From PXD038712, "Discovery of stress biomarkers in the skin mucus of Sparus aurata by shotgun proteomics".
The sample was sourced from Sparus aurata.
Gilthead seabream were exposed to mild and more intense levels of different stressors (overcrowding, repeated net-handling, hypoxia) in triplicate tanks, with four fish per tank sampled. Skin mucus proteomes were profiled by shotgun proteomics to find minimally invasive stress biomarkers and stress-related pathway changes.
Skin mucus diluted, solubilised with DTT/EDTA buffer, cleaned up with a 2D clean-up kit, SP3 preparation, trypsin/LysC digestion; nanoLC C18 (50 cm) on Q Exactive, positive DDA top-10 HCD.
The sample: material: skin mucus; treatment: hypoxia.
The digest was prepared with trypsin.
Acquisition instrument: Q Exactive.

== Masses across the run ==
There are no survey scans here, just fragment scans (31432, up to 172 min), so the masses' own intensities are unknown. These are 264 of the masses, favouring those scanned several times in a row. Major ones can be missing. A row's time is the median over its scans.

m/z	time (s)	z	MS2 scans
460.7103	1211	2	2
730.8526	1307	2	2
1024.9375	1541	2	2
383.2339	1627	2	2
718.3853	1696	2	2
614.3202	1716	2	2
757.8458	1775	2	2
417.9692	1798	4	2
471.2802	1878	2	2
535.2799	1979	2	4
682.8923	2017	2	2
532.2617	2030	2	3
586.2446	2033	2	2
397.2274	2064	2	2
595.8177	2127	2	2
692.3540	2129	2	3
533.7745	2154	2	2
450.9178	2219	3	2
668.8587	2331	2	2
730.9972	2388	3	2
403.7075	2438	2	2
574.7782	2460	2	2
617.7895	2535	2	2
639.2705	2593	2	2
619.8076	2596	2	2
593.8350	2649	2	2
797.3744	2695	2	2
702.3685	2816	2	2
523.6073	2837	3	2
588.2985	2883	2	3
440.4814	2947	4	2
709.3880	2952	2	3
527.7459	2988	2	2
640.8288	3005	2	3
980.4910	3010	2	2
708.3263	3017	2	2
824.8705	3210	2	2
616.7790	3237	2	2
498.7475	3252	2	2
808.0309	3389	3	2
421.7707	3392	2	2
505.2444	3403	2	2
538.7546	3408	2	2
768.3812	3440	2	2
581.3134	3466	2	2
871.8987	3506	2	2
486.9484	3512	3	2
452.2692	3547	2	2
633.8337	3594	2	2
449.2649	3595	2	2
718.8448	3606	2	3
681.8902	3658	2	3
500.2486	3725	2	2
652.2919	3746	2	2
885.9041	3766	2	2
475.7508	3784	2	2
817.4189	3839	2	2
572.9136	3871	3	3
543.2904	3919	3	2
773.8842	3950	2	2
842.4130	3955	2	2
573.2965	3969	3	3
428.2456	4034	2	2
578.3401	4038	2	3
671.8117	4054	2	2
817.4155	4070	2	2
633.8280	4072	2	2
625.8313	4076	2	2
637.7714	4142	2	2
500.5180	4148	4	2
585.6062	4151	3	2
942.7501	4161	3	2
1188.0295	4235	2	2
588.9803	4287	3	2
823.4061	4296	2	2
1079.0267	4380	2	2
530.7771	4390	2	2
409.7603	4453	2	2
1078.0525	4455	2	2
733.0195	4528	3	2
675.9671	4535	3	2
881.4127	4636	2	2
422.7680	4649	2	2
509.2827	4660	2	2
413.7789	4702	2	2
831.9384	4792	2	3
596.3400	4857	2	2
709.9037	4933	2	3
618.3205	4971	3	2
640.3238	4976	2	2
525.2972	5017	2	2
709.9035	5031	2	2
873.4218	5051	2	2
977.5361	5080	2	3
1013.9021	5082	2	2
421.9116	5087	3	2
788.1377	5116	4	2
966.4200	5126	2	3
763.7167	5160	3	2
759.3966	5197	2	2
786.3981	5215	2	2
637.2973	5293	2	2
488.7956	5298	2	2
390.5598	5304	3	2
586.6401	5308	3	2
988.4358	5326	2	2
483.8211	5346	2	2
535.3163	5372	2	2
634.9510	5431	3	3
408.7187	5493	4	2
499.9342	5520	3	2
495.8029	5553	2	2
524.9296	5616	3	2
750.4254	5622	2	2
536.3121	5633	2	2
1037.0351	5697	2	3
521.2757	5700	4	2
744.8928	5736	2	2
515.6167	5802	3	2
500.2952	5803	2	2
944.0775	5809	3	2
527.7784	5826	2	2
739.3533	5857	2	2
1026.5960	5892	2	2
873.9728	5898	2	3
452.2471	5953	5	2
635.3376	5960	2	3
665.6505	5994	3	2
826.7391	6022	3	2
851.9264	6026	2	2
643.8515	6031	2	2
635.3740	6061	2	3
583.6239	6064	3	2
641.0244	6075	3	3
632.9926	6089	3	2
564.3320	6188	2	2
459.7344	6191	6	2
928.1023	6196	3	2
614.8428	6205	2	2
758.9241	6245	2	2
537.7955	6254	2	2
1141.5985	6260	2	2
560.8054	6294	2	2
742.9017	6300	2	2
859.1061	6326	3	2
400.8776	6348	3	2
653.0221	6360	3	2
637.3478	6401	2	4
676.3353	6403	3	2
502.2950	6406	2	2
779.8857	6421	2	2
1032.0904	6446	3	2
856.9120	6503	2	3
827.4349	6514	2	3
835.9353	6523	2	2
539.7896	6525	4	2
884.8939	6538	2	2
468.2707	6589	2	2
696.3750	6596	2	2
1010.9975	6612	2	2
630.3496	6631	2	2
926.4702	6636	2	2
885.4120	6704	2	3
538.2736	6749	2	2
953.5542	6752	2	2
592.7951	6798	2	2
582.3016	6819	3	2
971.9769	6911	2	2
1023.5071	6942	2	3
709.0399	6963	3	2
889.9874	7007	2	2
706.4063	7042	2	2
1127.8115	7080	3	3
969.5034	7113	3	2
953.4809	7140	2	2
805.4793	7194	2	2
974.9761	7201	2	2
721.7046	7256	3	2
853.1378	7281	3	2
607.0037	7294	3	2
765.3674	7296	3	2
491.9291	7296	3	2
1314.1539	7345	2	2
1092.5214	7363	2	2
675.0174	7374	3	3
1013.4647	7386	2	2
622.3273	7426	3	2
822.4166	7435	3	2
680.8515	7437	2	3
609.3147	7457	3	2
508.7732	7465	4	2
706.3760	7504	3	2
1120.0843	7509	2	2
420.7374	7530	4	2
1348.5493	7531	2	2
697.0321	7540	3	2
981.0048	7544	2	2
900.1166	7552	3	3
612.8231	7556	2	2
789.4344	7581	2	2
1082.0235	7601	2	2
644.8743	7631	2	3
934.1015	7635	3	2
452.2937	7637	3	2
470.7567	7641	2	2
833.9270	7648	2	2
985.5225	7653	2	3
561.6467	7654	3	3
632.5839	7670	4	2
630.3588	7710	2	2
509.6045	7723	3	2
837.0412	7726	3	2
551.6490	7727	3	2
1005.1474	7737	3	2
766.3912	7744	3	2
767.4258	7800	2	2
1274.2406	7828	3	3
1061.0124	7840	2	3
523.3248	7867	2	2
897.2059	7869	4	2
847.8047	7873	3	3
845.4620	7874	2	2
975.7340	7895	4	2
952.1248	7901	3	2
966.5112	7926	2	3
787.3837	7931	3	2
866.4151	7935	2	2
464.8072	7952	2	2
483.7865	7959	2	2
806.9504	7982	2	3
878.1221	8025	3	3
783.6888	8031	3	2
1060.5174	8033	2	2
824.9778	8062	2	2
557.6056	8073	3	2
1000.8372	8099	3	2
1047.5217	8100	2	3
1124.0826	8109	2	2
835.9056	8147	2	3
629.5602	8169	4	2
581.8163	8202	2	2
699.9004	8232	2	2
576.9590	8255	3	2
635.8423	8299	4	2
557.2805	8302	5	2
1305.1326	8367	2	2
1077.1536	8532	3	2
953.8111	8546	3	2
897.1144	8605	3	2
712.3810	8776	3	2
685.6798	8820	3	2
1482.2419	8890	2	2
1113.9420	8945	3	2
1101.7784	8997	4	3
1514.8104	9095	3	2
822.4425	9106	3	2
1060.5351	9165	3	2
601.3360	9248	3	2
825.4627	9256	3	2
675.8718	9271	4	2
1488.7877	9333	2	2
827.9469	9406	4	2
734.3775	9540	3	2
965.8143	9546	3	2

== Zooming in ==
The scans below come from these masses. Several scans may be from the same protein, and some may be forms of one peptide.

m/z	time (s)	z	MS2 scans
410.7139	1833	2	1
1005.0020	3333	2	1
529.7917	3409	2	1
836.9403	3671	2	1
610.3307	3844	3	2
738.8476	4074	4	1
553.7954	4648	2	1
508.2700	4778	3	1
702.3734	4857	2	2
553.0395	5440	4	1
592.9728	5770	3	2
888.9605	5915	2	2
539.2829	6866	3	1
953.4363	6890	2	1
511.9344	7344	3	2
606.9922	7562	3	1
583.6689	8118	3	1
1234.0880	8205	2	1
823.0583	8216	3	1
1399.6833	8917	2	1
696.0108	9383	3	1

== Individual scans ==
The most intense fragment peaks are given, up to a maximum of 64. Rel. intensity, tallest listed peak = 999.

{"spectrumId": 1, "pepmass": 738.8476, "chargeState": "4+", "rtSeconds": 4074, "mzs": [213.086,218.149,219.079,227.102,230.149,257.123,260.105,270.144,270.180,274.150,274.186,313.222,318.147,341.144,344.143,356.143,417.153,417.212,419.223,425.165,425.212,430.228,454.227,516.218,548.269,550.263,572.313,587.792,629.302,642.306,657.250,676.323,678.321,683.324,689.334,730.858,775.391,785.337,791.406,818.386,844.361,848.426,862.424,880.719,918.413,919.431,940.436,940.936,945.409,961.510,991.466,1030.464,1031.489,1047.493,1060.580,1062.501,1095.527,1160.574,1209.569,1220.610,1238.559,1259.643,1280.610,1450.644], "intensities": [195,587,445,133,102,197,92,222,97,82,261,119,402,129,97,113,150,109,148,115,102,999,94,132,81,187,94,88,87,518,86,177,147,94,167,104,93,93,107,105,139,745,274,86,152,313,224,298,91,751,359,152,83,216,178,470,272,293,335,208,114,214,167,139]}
Peak labels: 218.149 [y2] | 430.228 [y4] | 642.306 [y6] | 1095.527 [y10] | 548.269 [y10^2+] | 940.436 [y16^2+] | 880.719 [y23^3+] | 918.413 [y24^3+] | 313.222 [b3] | 844.361 [b8] | 945.409 [b9] | 818.386 [y14-18^2+] | 341.144 [internal-PEN] | 344.143 [internal-IDD] | 356.143 [internal-PEE] | 425.165 [internal-PDPD] | 454.227 [internal-PENI] | 657.250 [internal-PEEWD] | 940.936 [y16^2+ iso1]
Assignment: AKIDDADDTKPEEWDKPENIPDPDAK, 90%

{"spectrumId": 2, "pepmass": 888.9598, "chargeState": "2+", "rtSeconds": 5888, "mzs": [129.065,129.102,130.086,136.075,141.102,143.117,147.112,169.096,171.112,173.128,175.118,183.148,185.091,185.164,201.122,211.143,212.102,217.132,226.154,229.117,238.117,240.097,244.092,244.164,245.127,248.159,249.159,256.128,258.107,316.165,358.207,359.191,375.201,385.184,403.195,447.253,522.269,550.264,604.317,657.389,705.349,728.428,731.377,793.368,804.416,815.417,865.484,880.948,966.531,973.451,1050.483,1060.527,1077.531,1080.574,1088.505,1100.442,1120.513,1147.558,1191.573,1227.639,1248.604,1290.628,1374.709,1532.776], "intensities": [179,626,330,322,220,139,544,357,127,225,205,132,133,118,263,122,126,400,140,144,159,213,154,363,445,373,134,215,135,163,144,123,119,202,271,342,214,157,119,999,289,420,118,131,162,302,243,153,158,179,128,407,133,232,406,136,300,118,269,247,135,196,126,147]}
Peak labels: 147.112 [y1] | 248.159 [y2] | 447.253 [y4] | 657.389 [y6] | 728.428 [y7] | 865.484 [y8] | 966.531 [y9] | 1080.574 [y10] | 1227.639 [y11] | 1374.709 [y12] | 731.377 [y13^2+] | 1532.776 [y14] | 815.417 [y15^2+] | 245.127 [b2] | 316.165 [b3] | 403.195 [b4] | 550.264 [b5] | 1120.513 [b10] | 129.102 [y1-18] | 130.086 [y1-17] | 358.207 [y3-18] | 359.191 [y3-17] | 385.184 [b4-18] | 793.368 [b7-18] | 217.132 [a2] | 375.201 [a4] | 522.269 [a5] | 141.102 [internal-PA-28] | 169.096 [internal-PA] | 183.148 [internal-PI-28] | 211.143 [internal-PI] | 238.117 [internal-PAS-18] | 256.128 [internal-PAS]
Assignment: FPASFFNTHAPIAQTK, 99%

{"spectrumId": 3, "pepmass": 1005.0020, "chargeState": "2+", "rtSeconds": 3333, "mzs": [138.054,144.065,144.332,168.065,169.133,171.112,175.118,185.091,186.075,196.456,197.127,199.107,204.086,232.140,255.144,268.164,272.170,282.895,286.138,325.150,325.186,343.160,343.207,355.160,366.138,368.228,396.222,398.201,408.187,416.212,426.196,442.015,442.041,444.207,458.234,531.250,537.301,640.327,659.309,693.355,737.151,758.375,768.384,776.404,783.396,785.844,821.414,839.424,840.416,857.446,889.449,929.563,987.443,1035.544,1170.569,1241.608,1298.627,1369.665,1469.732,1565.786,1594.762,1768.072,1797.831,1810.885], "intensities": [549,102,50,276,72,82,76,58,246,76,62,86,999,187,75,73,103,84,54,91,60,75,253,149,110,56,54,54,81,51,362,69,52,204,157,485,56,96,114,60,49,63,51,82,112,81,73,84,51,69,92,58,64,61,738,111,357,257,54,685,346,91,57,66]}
Peak labels: 175.118 [y1] | 232.140 [y2] | 531.250 [y5] | 659.309 [y6] | 758.375 [y7] | 857.446 [y8] | 1170.569 [y11] | 1241.608 [y12] | 1298.627 [y13] | 1369.665 [y14] | 1565.786 [y16] | 783.396 [y16^2+] | 1810.885 [y19] | 199.107 [b2] | 286.138 [b3] | 444.207 [b5] | 640.327 [b7] | 768.384 [b9] | 839.424 [b10] | 840.416 [y8-17] | 355.160 [b4-18] | 426.196 [b5-18] | 693.355 [b8-18] | 821.414 [b10-18] | 171.112 [a2] | 416.212 [a5] | 169.133 [internal-PV-28] | 185.091 [internal-PS] | 197.127 [internal-PV] | 268.164 [internal-APV] | 325.186 [internal-VQP] | 343.160 [internal-PSSA] | 396.222 [internal-PVAGA]
Assignment: TPSSAPVAGAPSEVVQPSDGR, 99%

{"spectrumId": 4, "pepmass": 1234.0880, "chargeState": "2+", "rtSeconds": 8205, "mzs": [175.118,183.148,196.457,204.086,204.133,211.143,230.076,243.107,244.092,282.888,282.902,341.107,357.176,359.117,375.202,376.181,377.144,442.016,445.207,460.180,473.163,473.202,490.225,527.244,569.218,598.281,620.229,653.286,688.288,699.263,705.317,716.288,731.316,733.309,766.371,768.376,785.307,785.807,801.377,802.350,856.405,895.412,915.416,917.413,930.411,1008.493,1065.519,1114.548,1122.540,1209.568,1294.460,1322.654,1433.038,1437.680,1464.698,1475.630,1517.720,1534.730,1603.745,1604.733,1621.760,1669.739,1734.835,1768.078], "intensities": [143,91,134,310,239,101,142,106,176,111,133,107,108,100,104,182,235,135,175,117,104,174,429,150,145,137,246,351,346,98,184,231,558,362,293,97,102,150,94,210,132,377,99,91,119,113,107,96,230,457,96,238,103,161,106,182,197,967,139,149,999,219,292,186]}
Peak labels: 204.133 [y2] | 376.181 [y4] | 490.225 [y5] | 653.286 [y6] | 766.371 [y7] | 895.412 [y8] | 1008.493 [y9] | 1065.519 [y10] | 1122.540 [y11] | 1209.568 [y12] | 1322.654 [y13] | 1437.680 [y14] | 1534.730 [y15] | 1621.760 [y16] | 1734.835 [y17] | 357.176 [b3] | 733.309 [b6] | 473.202 [y5-17] | 1603.745 [y16-18] | 1604.733 [y16-17] | 569.218 [b5-17] | 716.288 [b6-17] | 915.416 [b8-18] | 705.317 [a6] | 230.076 [internal-DN] | 244.092 [internal-DQ] | 359.117 [internal-DQD] | 375.202 [internal-NFI] | 377.144 [internal-DNF] | 473.163 [internal-DQDN] | 527.244 [internal-PDISGG]
Assignment: IDQDNFISPDISGGIELYNGDGK, 99%

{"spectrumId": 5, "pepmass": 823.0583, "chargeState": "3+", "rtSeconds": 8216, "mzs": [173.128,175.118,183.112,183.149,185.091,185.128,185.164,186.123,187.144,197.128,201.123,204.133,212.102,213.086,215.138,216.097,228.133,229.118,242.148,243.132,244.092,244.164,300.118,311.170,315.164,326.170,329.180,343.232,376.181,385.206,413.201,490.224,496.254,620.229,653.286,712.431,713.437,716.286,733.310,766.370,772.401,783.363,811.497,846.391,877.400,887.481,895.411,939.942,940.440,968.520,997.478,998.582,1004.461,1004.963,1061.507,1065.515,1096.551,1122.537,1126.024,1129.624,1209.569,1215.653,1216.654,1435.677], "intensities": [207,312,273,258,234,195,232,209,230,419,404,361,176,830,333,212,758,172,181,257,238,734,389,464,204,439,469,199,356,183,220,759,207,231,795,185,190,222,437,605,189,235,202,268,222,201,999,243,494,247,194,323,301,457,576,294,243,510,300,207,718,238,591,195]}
Same neutral mass as scan 4, at another charge and at about the same time. Shared peaks include scan 4's y4, y5, y6, y7, y8, y10, y11 and y12.
Peak labels: 204.133 [y2] | 376.181 [y4] | 490.224 [y5] | 653.286 [y6] | 766.370 [y7] | 895.411 [y8] | 1065.515 [y10] | 1122.537 [y11] | 1209.569 [y12] | 229.118 [b2] | 733.310 [b6] | 846.391 [b7] | 186.123 [y2-18] | 877.400 [y8-18] | 716.286 [b6-17] | 201.123 [a2] | 329.180 [a3] | 300.118 [internal-SPD] | 315.164 [internal-ISGG] | 326.170 [internal-PDI] | 413.201 [internal-ISPD]
Assignment: IDQDNFISPDISGGIELYNGDGK, 99%
Another precursor seems to contribute: LNTVSMWVQLQVPK [z=2] - 228.133 [b2] | 244.164 [y2] | 343.232 [y3] | 712.431 [y6] | 811.497 [y7] | 1215.653 [y10]

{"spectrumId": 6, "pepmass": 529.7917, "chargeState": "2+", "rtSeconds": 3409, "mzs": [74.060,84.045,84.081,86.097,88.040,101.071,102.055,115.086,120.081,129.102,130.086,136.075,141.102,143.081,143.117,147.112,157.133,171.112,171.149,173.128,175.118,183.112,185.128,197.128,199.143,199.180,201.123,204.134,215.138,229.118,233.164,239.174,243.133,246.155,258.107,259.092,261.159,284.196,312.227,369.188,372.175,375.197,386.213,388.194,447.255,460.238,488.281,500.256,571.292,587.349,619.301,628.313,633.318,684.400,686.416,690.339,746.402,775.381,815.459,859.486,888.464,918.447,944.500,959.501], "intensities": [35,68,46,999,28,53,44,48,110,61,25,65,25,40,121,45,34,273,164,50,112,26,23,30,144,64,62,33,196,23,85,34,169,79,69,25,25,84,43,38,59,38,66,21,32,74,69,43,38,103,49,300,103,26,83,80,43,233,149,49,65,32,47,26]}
Peak labels: 175.118 [y1] | 386.213 [y3] | 500.256 [y4] | 571.292 [y5] | 628.313 [y6] | 775.381 [y7] | 388.194 [y7^2+] | 888.464 [y8] | 959.501 [y9] | 171.112 [b2] | 284.196 [b3] | 488.281 [b5] | 369.188 [y3-17] | 143.117 [a2] | 157.133 [internal-AL-28] | 185.128 [internal-AL] | 233.164 [internal-LF-28] | 261.159 [internal-LF] | 86.097 [immonium L/I] | 120.081 [immonium F]
Assignment: VALFGANPNR, 99%
Another precursor seems to contribute: VVLIGESGVGK [z=2] - 147.112 [y1] | 199.143 [b2] | 204.134 [y2] | 312.227 [b3] | 447.255 [y5] | 633.318 [y7] | 746.402 [y8] | 859.486 [y9]

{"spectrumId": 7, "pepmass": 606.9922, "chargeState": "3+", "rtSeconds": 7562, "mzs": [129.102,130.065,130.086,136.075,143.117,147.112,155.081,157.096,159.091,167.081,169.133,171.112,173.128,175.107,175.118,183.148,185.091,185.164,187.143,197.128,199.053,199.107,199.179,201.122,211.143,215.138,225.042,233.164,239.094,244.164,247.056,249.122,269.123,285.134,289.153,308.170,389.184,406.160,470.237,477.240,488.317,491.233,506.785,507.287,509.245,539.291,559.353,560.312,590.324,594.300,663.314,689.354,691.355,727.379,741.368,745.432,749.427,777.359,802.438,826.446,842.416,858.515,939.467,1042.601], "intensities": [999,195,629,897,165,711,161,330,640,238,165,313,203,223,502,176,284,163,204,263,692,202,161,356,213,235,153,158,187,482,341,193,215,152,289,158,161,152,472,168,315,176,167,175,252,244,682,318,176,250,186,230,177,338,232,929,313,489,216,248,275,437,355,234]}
Peak labels: 175.118 [y1] | 488.317 [y4] | 559.353 [y5] | 745.432 [y6] | 858.515 [y7] | 1042.601 [y9] | 171.112 [b2] | 308.170 [b3] | 509.245 [b5] | 663.314 [b7] | 777.359 [b8] | 389.184 [b8^2+] | 491.233 [b5-18] | 143.117 [a2] | 269.123 [internal-NPG] | 159.091 [immonium W]
Assignment: AVHSNPGNPSLWALLSR, 99%

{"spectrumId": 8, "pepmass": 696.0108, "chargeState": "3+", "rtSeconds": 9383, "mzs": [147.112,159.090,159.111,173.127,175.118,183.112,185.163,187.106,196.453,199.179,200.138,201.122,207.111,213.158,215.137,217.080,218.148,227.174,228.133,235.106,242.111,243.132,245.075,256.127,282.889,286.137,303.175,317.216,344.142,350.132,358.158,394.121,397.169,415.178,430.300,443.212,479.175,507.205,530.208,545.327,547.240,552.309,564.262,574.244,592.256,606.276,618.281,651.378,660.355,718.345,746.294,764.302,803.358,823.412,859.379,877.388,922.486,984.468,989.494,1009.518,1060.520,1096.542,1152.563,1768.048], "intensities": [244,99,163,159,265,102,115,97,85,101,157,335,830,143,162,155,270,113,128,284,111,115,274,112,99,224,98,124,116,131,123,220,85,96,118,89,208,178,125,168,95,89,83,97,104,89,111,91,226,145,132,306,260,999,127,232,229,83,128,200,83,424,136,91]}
Peak labels: 147.112 [y1] | 218.148 [y2] | 317.216 [y3] | 159.111 [y3^2+] | 430.300 [y4] | 545.327 [y5] | 660.355 [y6] | 823.412 [y7] | 922.486 [y8] | 1009.518 [y9] | 1096.542 [y10] | 235.106 [b2] | 350.132 [b3] | 479.175 [b4] | 592.256 [b5] | 764.302 [b7] | 877.388 [b8] | 200.138 [y2-18] | 201.122 [y2-17] | 574.244 [b5-18] | 746.294 [b7-18] | 859.379 [b8-18] | 207.111 [a2] | 564.262 [a5] | 185.163 [internal-LV-28] | 187.106 [internal-SV] | 199.179 [internal-II-28] | 213.158 [internal-LV] | 215.137 [internal-EL-28] | 217.080 [internal-DE-28] | 227.174 [internal-II] | 243.132 [internal-EL] | 245.075 [internal-DE] | 286.137 [internal-LGD] | 344.142 [internal-DDL] | 358.158 [internal-DEL] | 394.121 [internal-YDD] | 415.178 [internal-DELG] | 443.212 [internal-DDLV] | 507.205 [internal-YDDL]
Assignment: SFDELGDIISSVYDDLVAK, 99%

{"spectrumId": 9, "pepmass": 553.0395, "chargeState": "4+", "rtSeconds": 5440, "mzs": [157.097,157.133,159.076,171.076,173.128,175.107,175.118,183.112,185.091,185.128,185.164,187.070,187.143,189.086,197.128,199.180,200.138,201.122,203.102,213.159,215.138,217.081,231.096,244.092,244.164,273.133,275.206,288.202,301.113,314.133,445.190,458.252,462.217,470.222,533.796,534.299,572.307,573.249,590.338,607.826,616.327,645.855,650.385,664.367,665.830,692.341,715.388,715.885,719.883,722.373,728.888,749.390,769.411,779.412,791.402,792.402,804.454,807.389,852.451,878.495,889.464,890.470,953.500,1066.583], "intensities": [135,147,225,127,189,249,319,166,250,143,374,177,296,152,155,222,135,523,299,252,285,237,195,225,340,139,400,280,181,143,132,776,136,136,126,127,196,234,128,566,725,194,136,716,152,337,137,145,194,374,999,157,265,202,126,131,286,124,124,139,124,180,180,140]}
Peak labels: 275.206 [y2] | 616.327 [y5] | 715.388 [y6] | 852.451 [y7] | 953.500 [y8] | 1066.583 [y9] | 533.796 [y9^2+] | 590.338 [y10^2+] | 769.411 [y13^2+] | 201.122 [b2] | 445.190 [b4] | 573.249 [b5] | 645.855 [y11-17^2+] | 183.112 [b2-18] | 173.128 [a2] | 470.222 [internal-PEDK] | 534.299 [y9^2+ iso1]
Assignment: LSEDQVTEQLLTHVPEDKK, 99%

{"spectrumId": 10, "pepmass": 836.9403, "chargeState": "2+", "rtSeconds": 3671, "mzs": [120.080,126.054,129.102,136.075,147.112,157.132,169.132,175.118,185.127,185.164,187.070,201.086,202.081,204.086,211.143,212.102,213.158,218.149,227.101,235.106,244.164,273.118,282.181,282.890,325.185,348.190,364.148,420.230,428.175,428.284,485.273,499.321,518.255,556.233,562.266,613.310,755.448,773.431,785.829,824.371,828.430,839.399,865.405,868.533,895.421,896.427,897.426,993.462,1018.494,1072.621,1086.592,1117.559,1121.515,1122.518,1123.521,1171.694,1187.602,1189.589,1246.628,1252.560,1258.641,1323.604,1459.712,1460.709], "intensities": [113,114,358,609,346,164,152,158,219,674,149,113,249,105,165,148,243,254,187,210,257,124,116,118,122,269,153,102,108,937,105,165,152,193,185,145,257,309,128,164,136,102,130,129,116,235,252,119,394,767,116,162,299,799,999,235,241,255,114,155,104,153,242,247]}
Peak labels: 147.112 [y1] | 244.164 [y2] | 755.448 [y6] | 868.533 [y7] | 1072.621 [y9] | 1171.694 [y10] | 187.070 [b2] | 129.102 [y1-18] | 273.118 [a3] | 828.430 [p-17^2+] | 120.080 [immonium F]
Assignment: GENSNVGFIQLNRPK, 99%

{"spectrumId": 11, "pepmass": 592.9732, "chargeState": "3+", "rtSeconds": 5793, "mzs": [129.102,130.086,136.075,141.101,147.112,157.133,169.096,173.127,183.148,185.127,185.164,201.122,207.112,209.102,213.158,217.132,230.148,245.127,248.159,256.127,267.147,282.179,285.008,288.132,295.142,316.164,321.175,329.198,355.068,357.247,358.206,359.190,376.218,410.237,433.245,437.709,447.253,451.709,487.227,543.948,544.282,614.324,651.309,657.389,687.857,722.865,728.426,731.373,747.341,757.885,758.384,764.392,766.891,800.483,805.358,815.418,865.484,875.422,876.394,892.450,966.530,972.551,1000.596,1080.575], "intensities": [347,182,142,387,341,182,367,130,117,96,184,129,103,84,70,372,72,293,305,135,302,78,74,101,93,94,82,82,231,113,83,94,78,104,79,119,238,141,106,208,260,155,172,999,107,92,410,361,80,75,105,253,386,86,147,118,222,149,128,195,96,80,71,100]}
The same neutral mass as scan 2, in a different charge state, but 2 min earlier. The peaks in common include that scan's y4, y6, y7, y8, y9, y10, y13^2+ and y15^2+.
Peak labels: 147.112 [y1] | 248.159 [y2] | 376.218 [y3] | 447.253 [y4] | 657.389 [y6] | 329.198 [y6^2+] | 728.426 [y7] | 865.484 [y8] | 433.245 [y8^2+] | 966.530 [y9] | 1080.575 [y10] | 614.324 [y11^2+] | 687.857 [y12^2+] | 731.373 [y13^2+] | 766.891 [y14^2+] | 815.418 [y15^2+] | 543.948 [y15^3+] | 245.127 [b2] | 316.164 [b3] | 129.102 [y1-18] | 130.086 [y1-17] | 230.148 [y2-18] | 358.206 [y3-18] | 359.190 [y3-17] | 722.865 [y13-17^2+] | 757.885 [y14-18^2+] | 758.384 [y14-17^2+] | 217.132 [a2] | 141.101 [internal-PA-28] | 157.133 [internal-IA-28] | 169.096 [internal-PA] | 185.127 [internal-IA] | 209.102 [internal-HA] | 256.127 [internal-PAS] | 267.147 [internal-FF-28] | 282.179 [internal-API] | 295.142 [internal-FF] | 410.237 [internal-PIAQ] | 544.282 [y15^3+ iso1]
Assignment: FPASFFNTHAPIAQTK, 99%

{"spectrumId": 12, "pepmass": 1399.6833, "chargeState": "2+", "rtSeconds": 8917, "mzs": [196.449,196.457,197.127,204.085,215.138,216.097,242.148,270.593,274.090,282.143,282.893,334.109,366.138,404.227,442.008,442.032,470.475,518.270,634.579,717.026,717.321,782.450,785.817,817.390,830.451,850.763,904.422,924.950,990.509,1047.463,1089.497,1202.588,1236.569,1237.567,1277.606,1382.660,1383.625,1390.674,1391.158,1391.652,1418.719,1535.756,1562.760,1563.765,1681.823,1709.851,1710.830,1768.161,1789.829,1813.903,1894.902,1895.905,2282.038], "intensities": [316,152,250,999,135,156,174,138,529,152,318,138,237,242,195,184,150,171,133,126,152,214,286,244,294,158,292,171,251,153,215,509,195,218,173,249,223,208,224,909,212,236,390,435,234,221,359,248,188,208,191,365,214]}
Peak labels: 404.227 [y3] | 518.270 [y4] | 817.390 [y8] | 904.422 [y9] | 1089.497 [y11] | 1236.569 [y12] | 990.509 [b9] | 1202.588 [b11] | 1562.760 [b14] | 1894.902 [b17] | 1390.674 [p-18^2+] | 1391.158 [p-17^2+] | 216.097 [internal-SGA] | 1237.567 [y12 iso1] | 1563.765 [b14 iso1] | 1895.905 [b17 iso1]
Assignment: SGPFGQLFRPDNFVFGQSGAGNNWAK, 90%

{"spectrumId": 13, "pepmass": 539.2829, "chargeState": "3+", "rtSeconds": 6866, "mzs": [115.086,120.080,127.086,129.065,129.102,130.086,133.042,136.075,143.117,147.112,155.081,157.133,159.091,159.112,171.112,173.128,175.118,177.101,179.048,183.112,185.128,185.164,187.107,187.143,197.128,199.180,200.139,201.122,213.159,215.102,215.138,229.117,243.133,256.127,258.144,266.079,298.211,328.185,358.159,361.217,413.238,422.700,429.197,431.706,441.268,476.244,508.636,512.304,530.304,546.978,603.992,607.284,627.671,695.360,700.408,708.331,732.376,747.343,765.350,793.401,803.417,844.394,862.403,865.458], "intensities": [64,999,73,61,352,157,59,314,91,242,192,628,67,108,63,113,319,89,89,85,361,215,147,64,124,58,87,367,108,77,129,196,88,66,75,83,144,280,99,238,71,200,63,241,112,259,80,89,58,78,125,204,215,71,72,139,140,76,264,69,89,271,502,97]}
Peak labels: 175.118 [y1] | 361.217 [y3] | 476.244 [y4] | 607.284 [y5] | 708.331 [y6] | 765.350 [y7] | 862.403 [y8] | 431.706 [y8^2+] | 185.128 [b2] | 298.211 [b3] | 512.304 [b5] | 747.343 [y7-18] | 844.394 [y8-18] | 422.700 [y8-18^2+] | 157.133 [a2] | 256.127 [internal-PGT] | 328.185 [internal-LVD] | 358.159 [internal-DLE] | 441.268 [internal-ILVD]
Assignment: AILVDLEPGTMDSVR, 80%; ALLVDLEPGTMDSVR, 15%
I/L variants: identical fragment masses.

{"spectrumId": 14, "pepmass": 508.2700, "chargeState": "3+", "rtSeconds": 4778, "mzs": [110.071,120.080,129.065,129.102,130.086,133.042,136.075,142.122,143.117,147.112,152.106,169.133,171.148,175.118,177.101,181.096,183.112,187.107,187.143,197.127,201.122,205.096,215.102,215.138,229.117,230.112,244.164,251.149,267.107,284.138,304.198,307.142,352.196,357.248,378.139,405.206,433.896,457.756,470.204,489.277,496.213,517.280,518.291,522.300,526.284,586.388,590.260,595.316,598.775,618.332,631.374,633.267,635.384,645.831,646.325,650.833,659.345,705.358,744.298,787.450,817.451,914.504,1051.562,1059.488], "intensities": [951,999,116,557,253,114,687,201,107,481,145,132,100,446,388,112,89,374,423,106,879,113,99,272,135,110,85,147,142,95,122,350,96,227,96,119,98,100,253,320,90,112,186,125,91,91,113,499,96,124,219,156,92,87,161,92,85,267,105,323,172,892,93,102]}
Peak labels: 175.118 [y1] | 405.206 [y3] | 518.291 [y4] | 631.374 [y5] | 817.451 [y6] | 914.504 [y7] | 457.756 [y7^2+] | 1051.562 [y8] | 526.284 [y8^2+] | 705.358 [y11^2+] | 215.138 [b2] | 517.280 [y8-18^2+] | 645.831 [y10-18^2+] | 646.325 [y10-17^2+] | 197.127 [b2-18] | 187.143 [a2] | 496.213 [internal-TQEH] | 110.071 [immonium H]
Assignment: LTQEHPWLLTER, 99%
Another precursor seems to contribute: LTLHGLQQYYC(cam)K [z=3] - 147.112 [y1] | 307.142 [y2] | 470.204 [y3] | 522.300 [b5] | 633.267 [y4] | 635.384 [b6] | 1059.488 [y8]

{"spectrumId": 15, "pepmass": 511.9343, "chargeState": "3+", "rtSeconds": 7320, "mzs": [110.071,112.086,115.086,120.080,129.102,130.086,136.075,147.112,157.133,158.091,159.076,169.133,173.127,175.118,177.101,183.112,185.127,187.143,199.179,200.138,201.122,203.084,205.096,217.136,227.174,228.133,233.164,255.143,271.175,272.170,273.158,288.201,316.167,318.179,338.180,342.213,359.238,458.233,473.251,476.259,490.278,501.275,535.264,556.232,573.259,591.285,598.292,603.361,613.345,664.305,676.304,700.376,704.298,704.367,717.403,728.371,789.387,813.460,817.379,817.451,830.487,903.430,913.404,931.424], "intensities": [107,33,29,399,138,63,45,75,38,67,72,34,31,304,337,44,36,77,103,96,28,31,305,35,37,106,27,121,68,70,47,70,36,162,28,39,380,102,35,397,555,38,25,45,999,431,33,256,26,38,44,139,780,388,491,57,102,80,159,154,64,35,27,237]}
Peak labels: 175.118 [y1] | 288.201 [y2] | 359.238 [y3] | 490.278 [y4] | 603.361 [y5] | 717.403 [y6] | 830.487 [y7] | 458.233 [b4] | 573.259 [b5] | 704.298 [b6] | 817.379 [b7] | 931.424 [b8] | 158.091 [y1-17] | 271.175 [y2-17] | 342.213 [y3-17] | 473.251 [y4-17] | 700.376 [y6-17] | 813.460 [y7-17] | 120.080 [b2-17^2+] | 556.232 [b5-17] | 676.304 [a6] | 789.387 [a7] | 903.430 [a8] | 157.133 [internal-AL-28] | 185.127 [internal-AL] | 200.138 [internal-LN-28] | 203.084 [internal-MA] | 228.133 [internal-LN] | 316.167 [internal-LMA] | 112.086 [immonium R-17]
Assignment: RVSDDMLNLMALR, 99%

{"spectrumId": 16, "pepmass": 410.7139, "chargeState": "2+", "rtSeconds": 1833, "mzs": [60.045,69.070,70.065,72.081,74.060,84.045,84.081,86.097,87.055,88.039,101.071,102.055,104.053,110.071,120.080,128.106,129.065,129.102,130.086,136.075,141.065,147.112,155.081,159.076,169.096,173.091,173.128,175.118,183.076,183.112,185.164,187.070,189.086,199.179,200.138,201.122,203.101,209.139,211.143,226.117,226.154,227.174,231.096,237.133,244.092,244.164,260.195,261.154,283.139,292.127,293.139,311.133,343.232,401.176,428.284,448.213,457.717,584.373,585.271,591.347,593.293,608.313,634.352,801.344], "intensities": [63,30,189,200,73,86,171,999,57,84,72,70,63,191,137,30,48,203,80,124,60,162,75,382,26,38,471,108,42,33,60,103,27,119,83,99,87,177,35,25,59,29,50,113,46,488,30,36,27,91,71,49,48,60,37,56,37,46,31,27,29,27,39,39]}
Peak labels: 147.112 [y1] | 244.164 [y2] | 343.232 [y3] | 634.352 [y6] | 187.070 [b2] | 244.092 [b3] | 129.102 [y1-18] | 130.086 [y1-17] | 226.154 [y2-18] | 88.039 [a1] | 159.076 [a2] | 292.127 [internal-GAY] | 70.065 [immonium P] | 72.081 [immonium V] | 84.081 [immonium K-17] | 136.075 [immonium Y]
Assignment: DAGAYVPK, 99%

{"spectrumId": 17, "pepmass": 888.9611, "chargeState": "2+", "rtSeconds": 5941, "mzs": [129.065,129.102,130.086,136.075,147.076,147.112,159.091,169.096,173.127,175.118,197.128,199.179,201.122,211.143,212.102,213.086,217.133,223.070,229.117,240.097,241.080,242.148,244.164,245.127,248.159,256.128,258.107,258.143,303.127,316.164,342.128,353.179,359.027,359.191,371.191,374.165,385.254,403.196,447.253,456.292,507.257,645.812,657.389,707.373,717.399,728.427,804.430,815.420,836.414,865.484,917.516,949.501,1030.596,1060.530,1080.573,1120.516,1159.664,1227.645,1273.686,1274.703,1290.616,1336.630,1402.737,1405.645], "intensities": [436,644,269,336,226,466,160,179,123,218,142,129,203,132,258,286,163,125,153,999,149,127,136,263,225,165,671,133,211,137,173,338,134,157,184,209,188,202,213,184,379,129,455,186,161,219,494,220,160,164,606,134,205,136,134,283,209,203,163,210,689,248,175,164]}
Same precursor as scan 2. Shared peaks include scan 2's y2, y4, y6, y7, y8, y10, y11 and y15^2+.
Peak labels: 147.112 [y1] | 248.159 [y2] | 447.253 [y4] | 657.389 [y6] | 728.427 [y7] | 865.484 [y8] | 1080.573 [y10] | 1227.645 [y11] | 815.420 [y15^2+] | 245.127 [b2] | 316.164 [b3] | 403.196 [b4] | 1120.516 [b10] | 129.102 [y1-18] | 130.086 [y1-17] | 359.191 [y3-17] | 949.501 [y9-17] | 217.133 [a2] | 256.128 [internal-PAS]
Assignment: FPASFFNTHAPIAQTK, 99%

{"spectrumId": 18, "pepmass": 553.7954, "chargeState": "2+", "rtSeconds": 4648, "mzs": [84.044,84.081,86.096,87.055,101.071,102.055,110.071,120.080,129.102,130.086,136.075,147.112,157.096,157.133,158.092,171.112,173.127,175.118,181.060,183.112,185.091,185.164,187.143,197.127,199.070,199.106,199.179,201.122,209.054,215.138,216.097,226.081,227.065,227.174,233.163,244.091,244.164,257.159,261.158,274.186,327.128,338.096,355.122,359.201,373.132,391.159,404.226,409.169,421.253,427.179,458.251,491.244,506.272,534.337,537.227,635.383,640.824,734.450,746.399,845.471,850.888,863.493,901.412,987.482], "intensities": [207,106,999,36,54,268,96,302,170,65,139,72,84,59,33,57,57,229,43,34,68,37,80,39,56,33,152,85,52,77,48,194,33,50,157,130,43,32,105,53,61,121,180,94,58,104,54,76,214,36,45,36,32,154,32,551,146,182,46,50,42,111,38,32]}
Peak labels: 175.118 [y1] | 274.186 [y2] | 421.253 [y3] | 534.337 [y4] | 635.383 [y5] | 734.450 [y6] | 863.493 [y7] | 244.091 [b2] | 373.132 [b3] | 158.092 [y1-17] | 257.159 [y2-17] | 404.226 [y3-17] | 226.081 [b2-18] | 227.065 [b2-17] | 355.122 [b3-18] | 102.055 [a1] | 216.097 [a2] | 173.127 [internal-VT-28] | 183.112 [internal-VT-18] | 187.143 [internal-TI-28] | 197.127 [internal-TI-18] | 201.122 [internal-VT] | 215.138 [internal-TI] | 233.163 [internal-IF-28] | 261.158 [internal-IF] | 84.044 [immonium E-18] | 86.096 [immonium L/I] | 87.055 [immonium N] | 120.080 [immonium F]
Assignment: ENEVTIFVR, 99%

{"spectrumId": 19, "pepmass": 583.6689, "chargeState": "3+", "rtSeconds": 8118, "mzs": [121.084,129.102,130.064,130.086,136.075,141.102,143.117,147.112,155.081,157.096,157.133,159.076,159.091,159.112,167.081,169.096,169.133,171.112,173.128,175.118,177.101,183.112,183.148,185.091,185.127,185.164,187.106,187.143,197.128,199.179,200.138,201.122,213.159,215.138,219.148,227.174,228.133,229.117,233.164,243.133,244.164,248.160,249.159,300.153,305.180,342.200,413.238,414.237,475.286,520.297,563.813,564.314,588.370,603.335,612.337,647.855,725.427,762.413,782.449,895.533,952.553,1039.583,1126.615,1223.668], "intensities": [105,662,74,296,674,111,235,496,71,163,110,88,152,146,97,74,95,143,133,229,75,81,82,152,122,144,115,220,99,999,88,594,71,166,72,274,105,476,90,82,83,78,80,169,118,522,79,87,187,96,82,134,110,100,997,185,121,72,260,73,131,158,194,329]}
Peak labels: 147.112 [y1] | 248.160 [y2] | 305.180 [y3] | 475.286 [y5] | 588.370 [y6] | 725.427 [y7] | 782.449 [y8] | 895.533 [y9] | 952.553 [y10] | 1039.583 [y11] | 520.297 [y11^2+] | 1126.615 [y12] | 563.813 [y12^2+] | 1223.668 [y13] | 612.337 [y13^2+] | 647.855 [y14^2+] | 227.174 [b2] | 342.200 [b3] | 129.102 [y1-18] | 130.086 [y1-17] | 201.122 [y4-17^2+] | 603.335 [y13-18^2+] | 199.179 [a2] | 141.102 [internal-AP-28] | 143.117 [internal-GL-28] | 157.096 [internal-PS-28] | 157.133 [internal-LA-28] | 159.076 [internal-GT] | 167.081 [internal-PS-18] | 169.096 [internal-AP] | 171.112 [internal-GL] | 185.091 [internal-PS] | 185.127 [internal-LA] | 228.133 [internal-GLG] | 229.117 [internal-LD] | 300.153 [internal-DLA] | 413.238 [internal-LDLA]
Assignment: LLDLAPSSGLGHLGLGTK, 99%

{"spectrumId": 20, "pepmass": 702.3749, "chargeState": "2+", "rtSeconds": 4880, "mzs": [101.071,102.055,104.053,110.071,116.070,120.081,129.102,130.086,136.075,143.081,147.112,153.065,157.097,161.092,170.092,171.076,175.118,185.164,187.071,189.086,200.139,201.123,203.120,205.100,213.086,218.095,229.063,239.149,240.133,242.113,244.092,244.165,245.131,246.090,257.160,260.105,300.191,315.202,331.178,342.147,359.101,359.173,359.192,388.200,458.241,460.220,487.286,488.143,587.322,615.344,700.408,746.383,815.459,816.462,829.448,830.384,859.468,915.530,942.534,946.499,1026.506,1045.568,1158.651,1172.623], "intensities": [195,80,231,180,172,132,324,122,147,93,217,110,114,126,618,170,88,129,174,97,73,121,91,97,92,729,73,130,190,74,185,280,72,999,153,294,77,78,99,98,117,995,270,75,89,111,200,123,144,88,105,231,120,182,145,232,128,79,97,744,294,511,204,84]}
Peak labels: 147.112 [y1] | 359.192 [y3] | 487.286 [y4] | 615.344 [y5] | 746.383 [y6] | 859.468 [y7] | 946.499 [y8] | 1158.651 [y10] | 246.090 [b2] | 359.173 [b3] | 458.241 [b4] | 129.102 [y1-18] | 130.086 [y1-17] | 229.063 [b2-17] | 342.147 [b3-17] | 218.095 [a2] | 331.178 [a3] | 201.123 [internal-SL] | 213.086 [internal-PD] | 245.131 [internal-ML] | 257.160 [internal-QK] | 260.105 [internal-MQ] | 300.191 [internal-LVS] | 388.200 [internal-MQK] | 460.220 [internal-SLMQ] | 101.071 [immonium Q] | 104.053 [immonium M]
Assignment: NMLVSLMQKPDK, 99%

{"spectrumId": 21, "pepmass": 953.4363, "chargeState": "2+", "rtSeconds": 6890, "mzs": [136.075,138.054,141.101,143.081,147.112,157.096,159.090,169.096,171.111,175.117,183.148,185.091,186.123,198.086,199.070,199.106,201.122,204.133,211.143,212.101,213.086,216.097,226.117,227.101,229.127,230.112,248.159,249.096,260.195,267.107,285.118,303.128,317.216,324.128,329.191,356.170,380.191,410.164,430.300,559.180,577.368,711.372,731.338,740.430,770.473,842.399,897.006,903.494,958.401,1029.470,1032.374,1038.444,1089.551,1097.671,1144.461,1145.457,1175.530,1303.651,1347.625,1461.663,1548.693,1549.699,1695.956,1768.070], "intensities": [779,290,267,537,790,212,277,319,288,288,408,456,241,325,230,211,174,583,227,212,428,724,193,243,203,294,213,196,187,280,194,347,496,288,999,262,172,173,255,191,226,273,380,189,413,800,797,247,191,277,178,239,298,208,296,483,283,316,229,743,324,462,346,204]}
Peak labels: 147.112 [y1] | 204.133 [y2] | 317.216 [y3] | 430.300 [y4] | 577.368 [y5] | 740.430 [y6] | 903.494 [y7] | 1089.551 [y9] | 1461.663 [y12] | 731.338 [y12^2+] | 1548.693 [y13] | 143.081 [b2] | 230.112 [b3] | 186.123 [y2-18] | 212.101 [b3-18] | 285.118 [internal-SQS-18] | 303.128 [internal-SQS] | 559.180 [internal-PDC(cam)GE] | 136.075 [immonium Y] | 1549.699 [y13 iso1]
Assignment: AASQSPDC(cam)GEYYFLLGK, 99%

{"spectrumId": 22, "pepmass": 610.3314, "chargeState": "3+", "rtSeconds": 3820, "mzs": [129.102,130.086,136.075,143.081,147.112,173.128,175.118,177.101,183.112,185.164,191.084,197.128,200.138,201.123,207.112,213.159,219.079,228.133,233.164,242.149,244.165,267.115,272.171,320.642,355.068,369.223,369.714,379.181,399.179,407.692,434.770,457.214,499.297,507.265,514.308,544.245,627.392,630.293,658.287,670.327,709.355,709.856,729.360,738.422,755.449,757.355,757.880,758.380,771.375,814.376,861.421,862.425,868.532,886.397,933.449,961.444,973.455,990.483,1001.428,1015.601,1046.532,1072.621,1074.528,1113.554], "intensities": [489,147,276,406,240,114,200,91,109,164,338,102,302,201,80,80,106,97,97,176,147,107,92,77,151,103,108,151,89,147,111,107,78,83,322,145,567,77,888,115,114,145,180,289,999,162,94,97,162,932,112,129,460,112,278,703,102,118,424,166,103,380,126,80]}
Relative to scan 10, the neutral mass is about 156.11 Da heavier. The peaks in common include scan 10's y1, y2, y6, y7 and y9.
Peak labels: 147.112 [y1] | 244.165 [y2] | 514.308 [y4] | 627.392 [y5] | 755.449 [y6] | 868.532 [y7] | 434.770 [y7^2+] | 1015.601 [y8] | 1072.621 [y9] | 457.214 [b4] | 544.245 [b5] | 658.287 [b6] | 757.355 [b7] | 379.181 [b7^2+] | 814.376 [b8] | 407.692 [b8^2+] | 961.444 [b9] | 1074.528 [b10] | 129.102 [y1-18] | 130.086 [y1-17] | 738.422 [y6-17] | 369.714 [y6-17^2+] | 320.642 [b6-18^2+] | 399.179 [b8-17^2+] | 630.293 [a6] | 729.360 [a7] | 933.449 [a9] | 1046.532 [a10] | 200.138 [internal-LN-28] | 228.133 [internal-LN] | 242.149 [internal-IQ]
Assignment: RGENSNVGFIQLNRPK, 99%

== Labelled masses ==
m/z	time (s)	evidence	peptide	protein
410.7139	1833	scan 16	DAGAYVPK	ACLY
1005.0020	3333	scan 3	TPSSAPVAGAPSEVVQPSDGR	WASH6P
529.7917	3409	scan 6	VALFGANPNR	atp6v1e1b
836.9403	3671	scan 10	GENSNVGFIQLNRPK	ECH
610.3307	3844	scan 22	RGENSNVGFIQLNRPK	ECH
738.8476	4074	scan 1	AKIDDADDTKPEEWDKPENIPDPDAK	calr3b
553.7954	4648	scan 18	ENEVTIFVR	ACLY
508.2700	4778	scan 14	LTQEHPWLLTER	ACLY
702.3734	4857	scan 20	NMLVSLMQKPDK	Zgc:136872 (A0A671WTC6)
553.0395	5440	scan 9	LSEDQVTEQLLTHVPEDKK	ACLY
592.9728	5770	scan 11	FPASFFNTHAPIAQTK	Zgc:136872 (A0A671WTC6)
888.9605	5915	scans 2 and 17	FPASFFNTHAPIAQTK	Zgc:136872 (A0A671WTC6)
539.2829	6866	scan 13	AILVDLEPGTMDSVR (I or L uncertain)	Tubulin beta chain (A0A671Y5C3)
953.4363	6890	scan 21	AASQSPDC(cam)GEYYFLLGK	SKIC3
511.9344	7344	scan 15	RVSDDMLNLMALR	Zgc:136872 (A0A671WTC6)
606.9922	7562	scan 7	AVHSNPGNPSLWALLSR	SKIC3
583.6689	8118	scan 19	LLDLAPSSGLGHLGLGTK	SKIC3
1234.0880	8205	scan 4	IDQDNFISPDISGGIELYNGDGK	atp6v1e1b
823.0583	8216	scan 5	IDQDNFISPDISGGIELYNGDGK	atp6v1e1b
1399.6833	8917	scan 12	SGPFGQLFRPDNFVFGQSGAGNNWAK	Tubulin beta chain (A0A671Y5C3)
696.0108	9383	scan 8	SFDELGDIISSVYDDLVAK	a variant or close relative of ACLY

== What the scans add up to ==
- Scans 2, 11, 15, 17 and 20: 3 peptides of Zgc:136872 (LOC115565930, A0A671WTC6). These scans cover residues 405-416, 442-457 and 555-567 of its 628 residues.
- Scans 4, 5 and 6: 2 peptides of ATPase H+ transporting V1 subunit E1b (atp6v1e1b, A0A671VX59). These scans cover residues 210-232 and 256-265 of its 269 residues.
- Scans 7, 19 and 21: 3 peptides of SKI3 subunit of superkiller complex (SKIC3, A0A671Y6Z5). These scans cover residues 266-283, 442-458 and 1184-1200 of its 1570 residues.
- Scans 8, 9, 14, 16 and 18: 5 peptides of ATP-citrate synthase (ACLY, A0A671Y113) or of its close relatives.
- Scans 10 and 22: 2 peptides of Enoyl-CoA hydratase, mitochondrial (ECH, M9P050). These scans cover residues 42-57 of its 291 residues.
- Scans 12 and 13: 2 peptides of Tubulin beta chain (LOC115573180, A0A671Y5C3). These scans cover residues 63-103 of its 453 residues.